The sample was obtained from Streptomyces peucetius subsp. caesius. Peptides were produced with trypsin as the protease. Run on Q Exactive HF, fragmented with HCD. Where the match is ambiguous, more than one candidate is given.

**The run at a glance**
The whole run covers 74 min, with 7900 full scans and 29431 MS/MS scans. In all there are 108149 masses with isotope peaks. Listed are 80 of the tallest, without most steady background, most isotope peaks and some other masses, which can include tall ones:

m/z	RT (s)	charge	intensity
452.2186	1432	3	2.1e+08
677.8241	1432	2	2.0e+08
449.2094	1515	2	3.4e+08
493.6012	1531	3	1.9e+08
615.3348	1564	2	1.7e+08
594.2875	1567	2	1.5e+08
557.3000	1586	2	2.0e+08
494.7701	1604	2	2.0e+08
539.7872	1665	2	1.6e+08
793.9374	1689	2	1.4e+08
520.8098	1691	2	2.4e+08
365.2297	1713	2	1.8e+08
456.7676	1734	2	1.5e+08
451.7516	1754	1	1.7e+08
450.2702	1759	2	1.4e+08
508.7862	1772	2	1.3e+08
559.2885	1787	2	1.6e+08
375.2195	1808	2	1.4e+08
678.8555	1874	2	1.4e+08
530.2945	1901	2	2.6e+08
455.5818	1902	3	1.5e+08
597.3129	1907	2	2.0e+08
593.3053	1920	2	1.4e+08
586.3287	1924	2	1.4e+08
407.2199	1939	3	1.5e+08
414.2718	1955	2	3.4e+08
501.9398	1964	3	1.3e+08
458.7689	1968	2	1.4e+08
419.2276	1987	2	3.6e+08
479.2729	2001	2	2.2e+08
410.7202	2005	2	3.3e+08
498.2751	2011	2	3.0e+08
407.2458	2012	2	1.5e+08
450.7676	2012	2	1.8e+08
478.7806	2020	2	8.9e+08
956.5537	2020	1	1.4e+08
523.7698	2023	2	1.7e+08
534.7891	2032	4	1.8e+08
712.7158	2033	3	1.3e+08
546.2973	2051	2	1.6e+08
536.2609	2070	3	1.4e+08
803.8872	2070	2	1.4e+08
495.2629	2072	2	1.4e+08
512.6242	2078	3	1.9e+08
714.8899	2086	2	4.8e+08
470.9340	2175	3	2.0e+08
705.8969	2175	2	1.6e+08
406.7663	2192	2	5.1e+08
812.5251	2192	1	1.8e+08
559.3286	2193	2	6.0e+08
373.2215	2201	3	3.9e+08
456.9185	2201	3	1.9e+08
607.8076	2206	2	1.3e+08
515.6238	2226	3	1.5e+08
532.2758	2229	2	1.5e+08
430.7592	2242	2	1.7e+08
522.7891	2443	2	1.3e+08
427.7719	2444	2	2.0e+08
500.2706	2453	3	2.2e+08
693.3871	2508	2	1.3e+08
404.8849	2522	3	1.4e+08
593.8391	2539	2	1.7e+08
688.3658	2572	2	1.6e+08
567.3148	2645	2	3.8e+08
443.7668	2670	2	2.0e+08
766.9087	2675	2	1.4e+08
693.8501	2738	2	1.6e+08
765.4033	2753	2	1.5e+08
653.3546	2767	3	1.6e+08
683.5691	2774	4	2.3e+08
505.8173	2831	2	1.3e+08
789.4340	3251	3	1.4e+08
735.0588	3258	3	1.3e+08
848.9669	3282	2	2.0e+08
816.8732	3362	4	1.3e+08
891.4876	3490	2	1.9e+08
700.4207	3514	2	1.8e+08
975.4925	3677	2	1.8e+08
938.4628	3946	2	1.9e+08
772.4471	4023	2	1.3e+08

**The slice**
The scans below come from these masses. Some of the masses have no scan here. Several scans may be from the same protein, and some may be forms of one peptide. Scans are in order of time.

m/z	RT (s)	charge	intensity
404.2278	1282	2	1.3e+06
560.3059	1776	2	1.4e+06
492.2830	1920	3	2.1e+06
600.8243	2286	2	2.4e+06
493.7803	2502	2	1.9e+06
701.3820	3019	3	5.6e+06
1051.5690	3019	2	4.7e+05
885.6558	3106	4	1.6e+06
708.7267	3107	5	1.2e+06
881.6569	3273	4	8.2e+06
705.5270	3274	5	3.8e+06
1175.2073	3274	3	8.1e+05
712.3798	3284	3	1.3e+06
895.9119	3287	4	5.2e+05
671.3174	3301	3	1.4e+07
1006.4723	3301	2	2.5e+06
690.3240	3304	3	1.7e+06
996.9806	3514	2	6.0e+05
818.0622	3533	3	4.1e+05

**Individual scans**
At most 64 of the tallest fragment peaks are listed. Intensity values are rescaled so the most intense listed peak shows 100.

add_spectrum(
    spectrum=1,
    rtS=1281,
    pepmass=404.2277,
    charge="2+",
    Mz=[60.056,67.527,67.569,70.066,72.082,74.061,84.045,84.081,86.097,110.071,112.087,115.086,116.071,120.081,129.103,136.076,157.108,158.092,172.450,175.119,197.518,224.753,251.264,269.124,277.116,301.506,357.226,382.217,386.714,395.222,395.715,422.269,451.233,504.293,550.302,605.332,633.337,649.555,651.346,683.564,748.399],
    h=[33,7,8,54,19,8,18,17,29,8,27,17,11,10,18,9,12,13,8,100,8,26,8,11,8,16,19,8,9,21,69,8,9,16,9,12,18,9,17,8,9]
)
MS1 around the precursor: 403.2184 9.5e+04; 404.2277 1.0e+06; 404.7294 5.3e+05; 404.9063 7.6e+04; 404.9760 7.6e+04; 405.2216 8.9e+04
What it could be: unidentified

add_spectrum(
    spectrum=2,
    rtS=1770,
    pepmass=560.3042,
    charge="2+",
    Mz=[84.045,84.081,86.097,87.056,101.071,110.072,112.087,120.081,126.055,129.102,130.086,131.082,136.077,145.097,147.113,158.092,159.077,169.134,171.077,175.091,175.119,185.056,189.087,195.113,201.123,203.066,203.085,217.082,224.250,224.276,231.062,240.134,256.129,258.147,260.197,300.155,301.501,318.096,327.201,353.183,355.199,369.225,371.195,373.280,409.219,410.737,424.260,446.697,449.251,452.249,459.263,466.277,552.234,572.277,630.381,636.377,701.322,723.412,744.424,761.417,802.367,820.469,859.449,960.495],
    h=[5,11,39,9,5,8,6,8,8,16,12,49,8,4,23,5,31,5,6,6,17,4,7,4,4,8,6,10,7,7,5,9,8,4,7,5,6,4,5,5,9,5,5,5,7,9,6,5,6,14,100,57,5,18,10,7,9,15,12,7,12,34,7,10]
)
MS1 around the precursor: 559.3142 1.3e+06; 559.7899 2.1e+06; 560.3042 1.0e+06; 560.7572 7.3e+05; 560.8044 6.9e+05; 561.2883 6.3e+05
What it could be:
1. MAPPSAVPPPR (secure)
Fragment matches:
ion	m/z
immonium R-NH3	112.087
y1-NH3	158.092
a2	175.091
y1	175.119
b2	203.085
internal SAV-H2O	240.134
internal PSA	256.129
internal SAV	258.147
internal APPS	353.183
internal PSAV	355.199
y3	369.225
y8^2	410.737
y4-NH3	449.251
internal PPSAV	452.249
y9^2	459.263
y4	466.277
y6	636.377
y7	723.412
y8	820.469

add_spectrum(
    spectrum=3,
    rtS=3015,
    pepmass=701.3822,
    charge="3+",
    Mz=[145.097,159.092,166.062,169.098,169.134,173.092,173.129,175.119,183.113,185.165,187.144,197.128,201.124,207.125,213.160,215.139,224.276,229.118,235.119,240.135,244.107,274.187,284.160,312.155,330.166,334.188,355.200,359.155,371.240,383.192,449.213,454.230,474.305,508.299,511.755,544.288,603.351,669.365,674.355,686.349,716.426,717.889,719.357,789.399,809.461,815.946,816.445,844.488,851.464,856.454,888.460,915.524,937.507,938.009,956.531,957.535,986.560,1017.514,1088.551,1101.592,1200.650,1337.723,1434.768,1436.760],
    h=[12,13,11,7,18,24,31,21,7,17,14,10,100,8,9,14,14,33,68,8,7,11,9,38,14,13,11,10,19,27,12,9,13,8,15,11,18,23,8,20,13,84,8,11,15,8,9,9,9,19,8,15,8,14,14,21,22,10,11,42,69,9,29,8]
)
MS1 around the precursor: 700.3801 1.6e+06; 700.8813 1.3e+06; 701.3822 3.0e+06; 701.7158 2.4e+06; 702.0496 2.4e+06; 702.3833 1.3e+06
What it could be:
1. DLTAAPVPHVDAAQIEVVTR (secure)
Fragment matches:
ion	m/z
internal TA-CO	145.097
internal AP	169.098
internal PV-CO	169.134
internal TA	173.092
y1	175.119
internal LT-CO	187.144
internal PV	197.128
a2	201.124
internal PH-CO	207.125
internal LT	215.139
b2	229.118
internal PH	235.119
internal AAP	240.135
b3-H2O	312.155
b3	330.166
internal VPH	334.188
b4-H2O	383.192
internal PHVD	449.213
b5-H2O	454.230
y4	474.305
y5	603.351
y12^2	669.365
y6	716.426
y13^2	717.889
y15^2	815.946
y15^2 M+1	816.445
y7	844.488
y16^2	851.464
y8	915.524
y18^2	937.507
y18^2 M+1	938.009
y9	986.560
y10	1101.592
y11	1200.650
y12	1337.723
y13	1434.768

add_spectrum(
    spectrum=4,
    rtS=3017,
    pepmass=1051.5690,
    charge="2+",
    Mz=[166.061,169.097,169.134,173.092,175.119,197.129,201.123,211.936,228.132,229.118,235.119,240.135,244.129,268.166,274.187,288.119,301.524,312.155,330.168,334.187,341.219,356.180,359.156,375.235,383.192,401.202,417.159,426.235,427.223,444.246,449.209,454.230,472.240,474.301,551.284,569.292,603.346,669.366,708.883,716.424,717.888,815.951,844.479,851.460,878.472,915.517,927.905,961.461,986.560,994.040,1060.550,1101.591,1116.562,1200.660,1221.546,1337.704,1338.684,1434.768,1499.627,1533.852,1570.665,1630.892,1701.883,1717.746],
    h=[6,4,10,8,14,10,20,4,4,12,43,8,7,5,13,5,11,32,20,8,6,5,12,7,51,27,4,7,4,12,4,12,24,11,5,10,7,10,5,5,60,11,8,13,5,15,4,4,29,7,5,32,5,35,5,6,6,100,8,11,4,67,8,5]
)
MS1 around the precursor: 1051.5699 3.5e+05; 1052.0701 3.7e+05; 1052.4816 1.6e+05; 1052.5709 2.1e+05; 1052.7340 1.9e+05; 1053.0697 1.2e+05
Same neutral mass as scan 3, at another charge and at about the same time. Shared peaks include scan 3's y10, y11, y12, y12^2, y13, y13^2, y15^2 and y16^2.
What it could be:
1. DLTAAPVPHVDAAQIEVVTR (secure)
Fragment matches:
ion	m/z
internal AP	169.097
internal PV-CO	169.134
internal TA	173.092
y1	175.119
internal PV	197.129
a2	201.123
b2	229.118
internal PH	235.119
internal AAP	240.135
internal TAA	244.129
internal APV	268.166
b3-H2O	312.155
b3	330.168
internal VPH	334.187
y3	375.235
b4-H2O	383.192
b4	401.202
a5	444.246
b5-H2O	454.230
b5	472.240
y4	474.301
b6-H2O	551.284
b6	569.292
y5	603.346
y12^2	669.366
y13-H2O^2	708.883
y6	716.424
y13^2	717.888
y15^2	815.951
y7	844.479
y16^2	851.460
y17-NH3^2	878.472
y8	915.517
y9	986.560
y19^2	994.040
y10	1101.591
b11	1116.562
y11	1200.660
y12	1337.704
y13	1434.768
y14	1533.852
y15	1630.892

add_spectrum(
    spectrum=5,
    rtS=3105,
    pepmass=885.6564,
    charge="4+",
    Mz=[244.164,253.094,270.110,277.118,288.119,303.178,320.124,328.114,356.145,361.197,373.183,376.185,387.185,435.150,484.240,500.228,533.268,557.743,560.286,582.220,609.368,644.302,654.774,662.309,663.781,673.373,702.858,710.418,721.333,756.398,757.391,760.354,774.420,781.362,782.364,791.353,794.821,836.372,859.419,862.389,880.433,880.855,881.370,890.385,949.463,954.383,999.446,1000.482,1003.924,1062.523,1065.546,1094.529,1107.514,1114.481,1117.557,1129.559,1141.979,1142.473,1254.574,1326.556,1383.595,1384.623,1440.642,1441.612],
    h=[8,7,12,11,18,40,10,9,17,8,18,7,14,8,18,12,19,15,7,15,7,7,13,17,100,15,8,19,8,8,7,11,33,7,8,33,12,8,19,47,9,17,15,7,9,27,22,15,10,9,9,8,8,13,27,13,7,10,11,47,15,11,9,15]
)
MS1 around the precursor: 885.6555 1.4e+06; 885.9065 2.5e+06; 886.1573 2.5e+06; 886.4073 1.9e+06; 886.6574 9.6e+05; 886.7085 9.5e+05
What it could be:
1. KM[Oxidation]GINLTPEEKFEVFGDFDPDDHAEETEQR (secure)
Fragment matches:
ion	m/z
internal DH	253.094
internal FE	277.118
y2	303.178
internal FGD	320.124
internal DPD	328.114
internal PEE	356.145
internal FEV	376.185
internal EEK	387.185
internal GDFD	435.150
internal PEEK	484.240
y8^2	500.228
y4	533.268
y9^2	557.743
b5	560.286
b6-CH4SO	609.368
y5-H2O	644.302
y11-H2O^2	654.774
y5	662.309
y11^2	663.781
b6	673.373
b12^2	702.858
b7-CH4SO	710.418
b7-H2O	756.398
b7-NH3	757.391
internal PEEKFE	760.354
b7	774.420
y6	791.353
y13^2	794.821
y7	862.389
y15^2	880.855
y22^3	890.385
y16^2	954.383
y8	999.446
y17^2	1003.924
b19^2	1107.514
y9	1114.481
b10	1129.559
y19^2	1141.979
y19^2 M+1	1142.473
y11	1326.556
y23^2	1383.595
Likely also present: RTDPATGTVYHSVIKPLGAPYEAPALDFSGDAPK [z=4] - y2 244.164, b3 373.183, y9 949.463, b10 1062.523, y11 1117.557

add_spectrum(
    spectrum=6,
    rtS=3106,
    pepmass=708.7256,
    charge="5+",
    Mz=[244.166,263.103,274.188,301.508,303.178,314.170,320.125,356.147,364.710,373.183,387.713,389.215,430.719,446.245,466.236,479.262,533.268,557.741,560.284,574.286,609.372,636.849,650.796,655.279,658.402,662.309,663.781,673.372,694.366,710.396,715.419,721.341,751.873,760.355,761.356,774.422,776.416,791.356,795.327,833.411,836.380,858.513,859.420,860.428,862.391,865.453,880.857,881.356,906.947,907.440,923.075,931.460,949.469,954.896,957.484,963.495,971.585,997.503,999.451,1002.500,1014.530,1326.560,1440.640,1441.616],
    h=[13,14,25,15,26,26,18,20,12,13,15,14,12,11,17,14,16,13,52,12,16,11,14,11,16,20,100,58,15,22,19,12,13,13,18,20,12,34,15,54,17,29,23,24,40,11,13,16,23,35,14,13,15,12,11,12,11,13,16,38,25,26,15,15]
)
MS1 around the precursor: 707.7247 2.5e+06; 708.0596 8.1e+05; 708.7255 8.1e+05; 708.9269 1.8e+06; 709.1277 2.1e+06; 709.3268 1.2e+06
The same neutral mass as scan 5, in a different charge state and at about the same time. The peaks in common include that scan's y5, y6, y7, y8, y9^2, y11, y11^2 and y15^2.
What it could be:
1. KM[Oxidation]GINLTPEEKFEVFGDFDPDDHAEETEQR (probable)
Fragment matches:
ion	m/z
y2	303.178
internal FGD	320.125
internal PEE	356.147
b7^2	387.713
b4	446.245
y4	533.268
y9^2	557.741
b5	560.284
b6-CH4SO	609.372
y5	662.309
y11^2	663.781
b6	673.372
internal PEEKFE	760.355
b7	774.422
y6	791.356
y7	862.391
y15^2	880.857
y15^2 M+1	881.356
y8	999.451
y11	1326.560

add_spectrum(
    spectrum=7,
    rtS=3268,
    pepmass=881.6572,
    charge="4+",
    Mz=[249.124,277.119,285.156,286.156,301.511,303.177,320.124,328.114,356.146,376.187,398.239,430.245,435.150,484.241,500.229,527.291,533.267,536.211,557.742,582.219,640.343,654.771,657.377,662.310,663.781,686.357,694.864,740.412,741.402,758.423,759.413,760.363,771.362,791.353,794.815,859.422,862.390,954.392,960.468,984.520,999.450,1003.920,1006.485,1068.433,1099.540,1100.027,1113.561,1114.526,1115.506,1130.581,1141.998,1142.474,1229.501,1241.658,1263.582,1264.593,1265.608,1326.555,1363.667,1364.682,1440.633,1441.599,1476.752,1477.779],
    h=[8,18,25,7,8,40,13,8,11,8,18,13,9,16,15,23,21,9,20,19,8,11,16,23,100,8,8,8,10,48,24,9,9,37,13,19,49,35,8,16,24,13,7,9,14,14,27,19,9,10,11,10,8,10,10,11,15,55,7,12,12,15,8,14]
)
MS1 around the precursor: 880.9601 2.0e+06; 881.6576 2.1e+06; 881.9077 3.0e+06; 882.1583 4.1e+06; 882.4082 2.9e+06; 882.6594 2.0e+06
Relative to scan 6, the neutral mass is about 15.99 Da lighter. Shared peaks include scan 6's y4, y5, y6, y7, y8, y9^2, y11 and y11^2. Moved by the same mass: that scan's b4 to 430.245, b6 to 657.377, b7 to 758.423.
What it could be:
1. KMGINLTPEEKFEVFGDFDPDDHAEETEQR (secure)
Fragment matches:
ion	m/z
internal FE-CO	249.124
internal FE	277.119
internal GIN	285.156
y2	303.177
internal FGD	320.124
internal DPD	328.114
internal PEE	356.146
internal FEV	376.187
internal GINL	398.239
b4	430.245
internal GDFD	435.150
internal PEEK	484.241
y8^2	500.229
y4	533.267
internal PDDHA	536.211
y9^2	557.742
b6-NH3	640.343
y11-H2O^2	654.771
b6	657.377
y5	662.310
y11^2	663.781
b12-NH3^2	686.357
b12^2	694.864
b7-H2O	740.412
b7-NH3	741.402
b7	758.423
y6	791.353
y7	862.390
y16^2	954.392
b9	984.520
y8	999.450
y17^2	1003.920
y18^2	1068.433
b10	1113.561
y10	1229.501
b11	1241.658
y11	1326.555

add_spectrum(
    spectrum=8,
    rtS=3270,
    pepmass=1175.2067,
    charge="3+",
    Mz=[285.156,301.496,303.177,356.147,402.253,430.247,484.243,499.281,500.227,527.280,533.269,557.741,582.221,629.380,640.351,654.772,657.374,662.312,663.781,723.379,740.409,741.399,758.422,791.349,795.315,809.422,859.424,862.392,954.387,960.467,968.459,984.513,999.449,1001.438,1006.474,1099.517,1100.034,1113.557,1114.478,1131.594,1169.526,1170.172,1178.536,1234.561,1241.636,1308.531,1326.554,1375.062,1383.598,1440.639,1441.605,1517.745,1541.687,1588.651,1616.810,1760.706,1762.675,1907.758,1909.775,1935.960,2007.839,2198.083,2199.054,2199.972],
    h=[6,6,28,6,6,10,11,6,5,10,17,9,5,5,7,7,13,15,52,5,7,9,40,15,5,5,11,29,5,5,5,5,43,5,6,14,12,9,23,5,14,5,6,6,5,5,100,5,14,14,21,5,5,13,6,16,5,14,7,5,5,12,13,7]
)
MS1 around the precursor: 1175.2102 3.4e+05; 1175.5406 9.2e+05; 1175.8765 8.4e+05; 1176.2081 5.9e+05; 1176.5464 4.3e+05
The same neutral mass as scan 7, in a different charge state and at about the same time. The peaks in common include that scan's y6, y7, y8, y8^2, y9^2, y11, y11^2 and y16^2.
What it could be:
1. KMGINLTPEEKFEVFGDFDPDDHAEETEQR (secure)
Fragment matches:
ion	m/z
internal GIN	285.156
y2	303.177
internal PEE	356.147
a4	402.253
b4	430.247
b9-NH3^2	484.243
y8^2	500.227
y4	533.269
y9^2	557.741
a6	629.380
b6-NH3	640.351
y11-H2O^2	654.772
b6	657.374
y5	662.312
y11^2	663.781
b7-H2O	740.409
b7-NH3	741.399
b7	758.422
y6	791.349
y7	862.392
y16^2	954.387
b9	984.513
y8	999.449
b19^2	1099.517
b10	1113.557
y9	1114.478
prec-NH3^3	1169.526
b11	1241.636
y11-H2O	1308.531
y11	1326.554
y23-NH3^2	1375.062
y23^2	1383.598
y12	1441.605
b13	1517.745
y13	1588.651
b14	1616.810
y15	1760.706
y16	1907.758
b17	1935.960
b19	2198.083

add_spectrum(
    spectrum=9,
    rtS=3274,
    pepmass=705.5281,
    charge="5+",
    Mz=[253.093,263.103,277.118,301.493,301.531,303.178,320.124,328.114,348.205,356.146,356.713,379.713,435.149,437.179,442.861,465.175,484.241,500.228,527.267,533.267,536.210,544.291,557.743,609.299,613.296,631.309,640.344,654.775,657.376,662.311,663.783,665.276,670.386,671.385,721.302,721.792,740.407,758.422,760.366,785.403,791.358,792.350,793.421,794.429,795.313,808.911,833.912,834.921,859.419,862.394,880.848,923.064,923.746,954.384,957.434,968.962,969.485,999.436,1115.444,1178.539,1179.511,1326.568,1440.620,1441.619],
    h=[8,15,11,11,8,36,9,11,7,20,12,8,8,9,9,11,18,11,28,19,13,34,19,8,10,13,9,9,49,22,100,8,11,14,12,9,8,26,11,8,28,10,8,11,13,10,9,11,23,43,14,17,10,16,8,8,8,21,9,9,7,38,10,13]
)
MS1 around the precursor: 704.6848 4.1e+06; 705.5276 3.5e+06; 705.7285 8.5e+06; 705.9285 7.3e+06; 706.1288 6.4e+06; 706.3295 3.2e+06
Same neutral mass as scan 7, in a different charge state and at about the same time. Recurring here: that scan's y6, y7, y8, y8^2, y9^2, y11, y11^2 and y16^2.
What it could be:
1. KMGINLTPEEKFEVFGDFDPDDHAEETEQR (probable)
Fragment matches:
ion	m/z
internal DH	253.093
internal DF	263.103
internal FE	277.118
y2	303.178
internal FGD	320.124
internal DPD	328.114
internal PEE	356.146
b7^2	379.713
internal GDFD	435.149
y11^3	442.861
internal PDDH	465.175
b9-NH3^2	484.241
y8^2	500.228
b5-NH3	527.267
y4	533.267
internal PDDHA	536.210
b5	544.291
y9^2	557.743
internal PEEKF	631.309
b6-NH3	640.344
y11-H2O^2	654.775
b6	657.376
y5	662.311
y11^2	663.783
y12^2	721.302
b7-H2O	740.407
b7	758.422
y6	791.358
b14^2	808.911
y7	862.394
y15^2	880.848
y16^2	954.384
y8	999.436
y11	1326.568

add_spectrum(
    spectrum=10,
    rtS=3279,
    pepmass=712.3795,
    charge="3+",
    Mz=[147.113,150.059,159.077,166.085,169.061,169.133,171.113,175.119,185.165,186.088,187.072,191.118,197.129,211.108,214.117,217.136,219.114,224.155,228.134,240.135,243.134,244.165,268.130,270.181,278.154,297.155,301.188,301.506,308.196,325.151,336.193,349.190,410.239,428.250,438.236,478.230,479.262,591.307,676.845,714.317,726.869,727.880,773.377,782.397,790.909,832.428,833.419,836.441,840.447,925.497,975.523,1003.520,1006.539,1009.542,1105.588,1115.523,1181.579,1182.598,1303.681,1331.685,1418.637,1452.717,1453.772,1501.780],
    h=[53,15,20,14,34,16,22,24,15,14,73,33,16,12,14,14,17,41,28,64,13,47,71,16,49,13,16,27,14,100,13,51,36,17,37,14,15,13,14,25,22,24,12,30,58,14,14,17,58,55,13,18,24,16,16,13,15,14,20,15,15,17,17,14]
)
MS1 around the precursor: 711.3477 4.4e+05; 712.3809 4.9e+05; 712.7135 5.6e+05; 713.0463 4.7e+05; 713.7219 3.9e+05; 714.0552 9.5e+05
What it could be:
1. EGVGLVQTAVGDRYVLEAMK (secure)
Fragment matches:
ion	m/z
y1	147.113
a2	159.077
b2-H2O	169.061
internal GL	171.113
b2	187.072
internal GVG	214.117
internal VQ	228.134
internal LE	243.134
b3-H2O	268.130
internal VGL	270.181
y2	278.154
b4-H2O	325.151
y3	349.190
b5-H2O	438.236
y4	478.230
y5	591.307
y13^2	726.869
y14-NH3^2	782.397
y14^2	790.909
y15^2	840.447
y17^2	925.497
y8	1009.542
y10	1181.579

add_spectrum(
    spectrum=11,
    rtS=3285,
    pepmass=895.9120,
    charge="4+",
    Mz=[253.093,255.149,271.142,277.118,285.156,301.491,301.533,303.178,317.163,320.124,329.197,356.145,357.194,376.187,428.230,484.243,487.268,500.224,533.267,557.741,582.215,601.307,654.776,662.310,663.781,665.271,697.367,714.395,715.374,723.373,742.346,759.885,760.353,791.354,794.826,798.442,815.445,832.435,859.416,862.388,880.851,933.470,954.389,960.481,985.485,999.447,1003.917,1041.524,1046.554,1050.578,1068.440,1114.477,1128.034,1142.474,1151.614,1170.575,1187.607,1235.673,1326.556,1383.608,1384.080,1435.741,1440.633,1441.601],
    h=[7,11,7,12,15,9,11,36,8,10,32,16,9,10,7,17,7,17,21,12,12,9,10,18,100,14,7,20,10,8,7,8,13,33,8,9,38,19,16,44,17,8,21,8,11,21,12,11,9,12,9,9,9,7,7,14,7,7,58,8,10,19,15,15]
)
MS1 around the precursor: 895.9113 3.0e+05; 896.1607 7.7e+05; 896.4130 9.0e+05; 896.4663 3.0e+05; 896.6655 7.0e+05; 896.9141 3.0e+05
Relative to scan 9, the neutral mass is about 57.01 Da heavier. Shared peaks include that scan's y7, y8, y8^2, y9^2, y11, y11^2, y15^2 and y16^2. Moved by the same mass: scan 9's b5 to 601.307, b6 to 714.395, b7 to 815.445.
What it could be:
1. [Carbamidomethyl]-KMGINLTPEEKFEVFGDFDPDDHAEETEQR (uncertain)
2. K[Carbamidomethyl]MGINLTPEEKFEVFGDFDPDDHAEETEQR (outside chance)
The peaks do not settle the modification site.
Fragment matches, assuming the first:
ion	m/z
internal DH	253.093
internal FE	277.118
internal GIN	285.156
y2	303.178
b2	317.163
internal FGD	320.124
internal PEE	356.145
internal FEV	376.187
internal PEEK	484.243
b4	487.268
y8^2	500.224
y4	533.267
y9^2	557.741
b5	601.307
y11-H2O^2	654.776
y5	662.310
y11^2	663.781
b6-NH3	697.367
b6	714.395
b12^2	723.373
internal PEEKFE	760.353
y6	791.354
y13^2	794.826
b7	815.445
y7	862.388
y15^2	880.851
y16^2	954.389
y8	999.447
y17^2	1003.917
b9	1041.524
y18^2	1068.440
y9	1114.477
b19^2	1128.034
b10	1170.575
y11	1326.556
y23^2	1383.608
y12	1441.601

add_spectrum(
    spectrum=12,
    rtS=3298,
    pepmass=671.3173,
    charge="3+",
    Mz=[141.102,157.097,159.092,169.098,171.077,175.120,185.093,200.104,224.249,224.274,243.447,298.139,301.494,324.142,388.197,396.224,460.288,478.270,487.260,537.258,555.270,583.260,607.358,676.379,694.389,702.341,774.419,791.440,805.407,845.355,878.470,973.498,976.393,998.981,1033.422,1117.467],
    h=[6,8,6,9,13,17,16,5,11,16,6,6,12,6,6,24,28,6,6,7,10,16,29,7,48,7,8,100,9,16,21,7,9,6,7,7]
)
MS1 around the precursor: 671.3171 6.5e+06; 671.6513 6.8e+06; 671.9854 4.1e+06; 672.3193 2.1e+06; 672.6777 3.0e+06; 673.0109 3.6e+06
What it could be:
1. GTTHWFDMGTSPSFTAIR (secure)
Fragment matches:
ion	m/z
internal SP-CO	157.097
immonium W	159.092
y1	175.120
internal SP	185.093
y7^2	396.224
y4	460.288
a5	555.270
b5	583.260
y5	607.358
y6-H2O	676.379
y6	694.389
y7-NH3	774.419
y7	791.440
b7	845.355
y8	878.470
b8	976.393
b9	1033.422

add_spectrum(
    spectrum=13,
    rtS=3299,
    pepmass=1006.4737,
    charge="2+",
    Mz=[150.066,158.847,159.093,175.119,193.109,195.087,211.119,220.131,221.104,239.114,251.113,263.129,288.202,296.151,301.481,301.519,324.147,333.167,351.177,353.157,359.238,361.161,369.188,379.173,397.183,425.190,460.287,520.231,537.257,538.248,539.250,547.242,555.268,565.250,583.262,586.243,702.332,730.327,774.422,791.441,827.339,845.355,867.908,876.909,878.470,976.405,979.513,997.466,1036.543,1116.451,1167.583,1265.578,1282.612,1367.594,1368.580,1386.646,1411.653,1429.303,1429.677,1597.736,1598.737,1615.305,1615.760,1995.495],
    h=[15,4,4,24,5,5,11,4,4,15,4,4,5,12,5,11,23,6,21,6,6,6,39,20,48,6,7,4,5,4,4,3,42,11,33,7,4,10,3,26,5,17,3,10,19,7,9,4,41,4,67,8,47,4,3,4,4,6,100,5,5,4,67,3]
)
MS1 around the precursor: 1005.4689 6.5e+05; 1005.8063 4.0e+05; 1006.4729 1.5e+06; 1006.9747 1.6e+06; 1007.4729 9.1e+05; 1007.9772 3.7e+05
The same neutral mass as scan 12, at another charge and at about the same time. Recurring here: that scan's b5, b7, b8, y1, y4, y7 and y8.
What it could be:
1. GTTHWFDMGTSPSFTAIR (secure)
Fragment matches:
ion	m/z
immonium W	159.093
y1	175.119
internal TH-CO	211.119
internal TH-H2O	221.104
internal TH	239.114
y2	288.202
internal HW-CO	296.151
internal HW	324.147
y3	359.238
a4	369.188
b4-H2O	379.173
b4	397.183
internal THW	425.190
y4	460.287
a5	555.268
b5-H2O	565.250
b5	583.262
internal HWFD	586.243
a6	702.332
b6	730.327
y7-NH3	774.422
y7	791.441
b7	845.355
y15-H2O^2	867.908
y15^2	876.909
y8	878.470
b8	976.405
y9	979.513
prec-H2O^2	997.466
y10	1036.543
b10-H2O	1116.451
y11	1167.583
y12-NH3	1265.578
y12	1282.612
y13-H2O	1411.653
y13	1429.677
y14-H2O	1597.736
y14-NH3	1598.737
y14	1615.760

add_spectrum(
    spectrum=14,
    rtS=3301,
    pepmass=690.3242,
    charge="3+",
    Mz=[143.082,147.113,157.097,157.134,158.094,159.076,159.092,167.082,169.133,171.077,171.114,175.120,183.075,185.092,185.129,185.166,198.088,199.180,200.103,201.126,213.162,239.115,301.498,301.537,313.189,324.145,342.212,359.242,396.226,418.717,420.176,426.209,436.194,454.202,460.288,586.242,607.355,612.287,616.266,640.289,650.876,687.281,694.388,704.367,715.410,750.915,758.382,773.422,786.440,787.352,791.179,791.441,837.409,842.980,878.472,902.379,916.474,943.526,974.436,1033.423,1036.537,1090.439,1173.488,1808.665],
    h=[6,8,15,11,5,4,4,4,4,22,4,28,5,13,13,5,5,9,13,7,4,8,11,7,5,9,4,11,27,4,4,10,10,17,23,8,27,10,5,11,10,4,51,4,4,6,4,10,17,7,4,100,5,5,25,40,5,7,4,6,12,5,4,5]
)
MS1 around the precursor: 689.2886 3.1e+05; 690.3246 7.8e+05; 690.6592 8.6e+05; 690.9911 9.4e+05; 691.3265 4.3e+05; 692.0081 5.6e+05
Relative to scan 13, this peptide measures about 57.02 Da heavier. Recurring here: that scan's y1, y3, y4, y7, y8 and y10. Shifted by that mass: that scan's b4 to 454.202, b5 to 640.289, b6 to 787.352, b7 to 902.379, b8 to 1033.423.
What it could be:
1. [Carbamidomethyl]-GTTHWFDMGTSPSFTAIR (uncertain)
2. GTTH[Carbamidomethyl]WFDMGTSPSFTAIR (outside chance)
The peaks do not settle the modification site.
Fragment matches, assuming the first:
ion	m/z
internal SP-CO	157.097
internal AI-CO	157.134
y1-NH3	158.094
internal GT	159.076
immonium W	159.092
internal SP-H2O	167.082
y1	175.120
internal SP	185.092
internal AI	185.129
b2-H2O	198.088
internal TH	239.115
internal HW	324.145
y3-NH3	342.212
y3	359.242
y7^2	396.226
a4	426.209
b4-H2O	436.194
b4	454.202
y4	460.288
internal HWFD	586.242
y5	607.355
a5	612.287
b5	640.289
y6	694.388
y7-H2O	773.422
b6	787.352
y7	791.441
y8	878.472
b7	902.379
b8	1033.423
y10	1036.537
b9	1090.439
b10-H2O	1173.488

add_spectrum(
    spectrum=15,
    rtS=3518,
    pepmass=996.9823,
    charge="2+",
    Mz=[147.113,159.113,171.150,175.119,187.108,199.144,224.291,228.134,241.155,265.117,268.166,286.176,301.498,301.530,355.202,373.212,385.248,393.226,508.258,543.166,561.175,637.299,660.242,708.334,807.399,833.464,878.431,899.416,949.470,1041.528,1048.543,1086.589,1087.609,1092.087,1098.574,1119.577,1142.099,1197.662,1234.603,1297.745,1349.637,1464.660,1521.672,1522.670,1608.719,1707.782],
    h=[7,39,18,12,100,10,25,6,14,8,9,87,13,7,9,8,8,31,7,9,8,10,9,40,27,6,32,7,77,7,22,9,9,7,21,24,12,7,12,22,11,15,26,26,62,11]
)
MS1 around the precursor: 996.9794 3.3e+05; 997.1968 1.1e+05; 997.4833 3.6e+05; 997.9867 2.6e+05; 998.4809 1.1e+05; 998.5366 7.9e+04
What it could be:
1. SVVVSGDDDAVAAVAEDFAR (secure)
Fragment matches:
ion	m/z
a2	159.113
internal VV-CO	171.150
y1	175.119
b2	187.108
internal VV	199.144
b3-H2O	268.166
b3	286.176
b4	385.248
y3	393.226
y4	508.258
y5	637.299
y6	708.334
y7	807.399
y8	878.431
y9	949.470
y10	1048.543
y11	1119.577
y12	1234.603
y13	1349.637
y14	1464.660
y15	1521.672
y15 M+1	1522.670
y16	1608.719
y17	1707.782

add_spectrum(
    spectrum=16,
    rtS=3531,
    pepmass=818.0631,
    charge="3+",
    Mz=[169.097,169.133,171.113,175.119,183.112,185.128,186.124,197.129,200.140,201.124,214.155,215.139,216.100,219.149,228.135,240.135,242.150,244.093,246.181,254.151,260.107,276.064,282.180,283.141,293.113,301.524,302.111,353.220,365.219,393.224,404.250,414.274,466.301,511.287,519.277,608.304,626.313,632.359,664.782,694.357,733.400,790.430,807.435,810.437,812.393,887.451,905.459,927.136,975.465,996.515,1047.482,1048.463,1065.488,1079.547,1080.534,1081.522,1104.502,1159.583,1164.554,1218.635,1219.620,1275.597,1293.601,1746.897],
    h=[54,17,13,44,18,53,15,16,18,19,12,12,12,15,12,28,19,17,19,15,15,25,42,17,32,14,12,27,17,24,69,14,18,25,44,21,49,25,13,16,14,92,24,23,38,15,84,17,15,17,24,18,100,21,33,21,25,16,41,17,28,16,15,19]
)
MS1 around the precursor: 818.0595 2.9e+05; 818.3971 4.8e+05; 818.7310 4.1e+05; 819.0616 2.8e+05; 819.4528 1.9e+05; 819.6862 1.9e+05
What it could be:
1. LAPALTGADWYEVC[Carbamidomethyl]DGTIDSAVK (secure)
Fragment matches:
ion	m/z
internal AP	169.097
internal AV	171.113
b2	185.128
internal LT-H2O	197.129
internal LT	215.139
internal APA	240.135
internal GAD	244.093
y2	246.181
internal VC[Carbamidomethyl]	260.107
internal C[Carbamidomethyl]D	276.064
b3	282.180
internal YE	293.113
internal DW	302.111
b4	353.220
y4	404.250
b5	466.301
internal PALTGA	511.287
y5	519.277
y6	632.359
y7	733.400
y8	790.430
b9	810.437
prec-NH3^3	812.393
y9-H2O	887.451
y9	905.459
b10	996.515
y10-H2O	1047.482
y10-NH3	1048.463
y10	1065.488
b11	1159.583
y11	1164.554
y12-H2O	1275.597
y12	1293.601

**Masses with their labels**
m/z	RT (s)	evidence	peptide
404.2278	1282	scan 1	unknown
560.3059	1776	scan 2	MAPPSAVPPPR
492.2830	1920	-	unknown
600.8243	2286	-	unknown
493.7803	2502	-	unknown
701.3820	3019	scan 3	DLTAAPVPHVDAAQIEVVTR
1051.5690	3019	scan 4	DLTAAPVPHVDAAQIEVVTR
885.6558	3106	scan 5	KM[Oxidation]GINLTPEEKFEVFGDFDPDDHAEETEQR
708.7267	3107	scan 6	KM[Oxidation]GINLTPEEKFEVFGDFDPDDHAEETEQR
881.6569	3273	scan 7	KMGINLTPEEKFEVFGDFDPDDHAEETEQR
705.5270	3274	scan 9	KMGINLTPEEKFEVFGDFDPDDHAEETEQR
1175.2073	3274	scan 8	KMGINLTPEEKFEVFGDFDPDDHAEETEQR
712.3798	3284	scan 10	EGVGLVQTAVGDRYVLEAMK
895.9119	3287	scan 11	[Carbamidomethyl]-KMGINLTPEEKFEVFGDFDPDDHAEETEQR (uncertain)
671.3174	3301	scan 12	GTTHWFDMGTSPSFTAIR
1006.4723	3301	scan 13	GTTHWFDMGTSPSFTAIR
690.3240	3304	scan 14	[Carbamidomethyl]-GTTHWFDMGTSPSFTAIR (uncertain)
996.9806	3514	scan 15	SVVVSGDDDAVAAVAEDFAR
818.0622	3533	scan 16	LAPALTGADWYEVC[Carbamidomethyl]DGTIDSAVK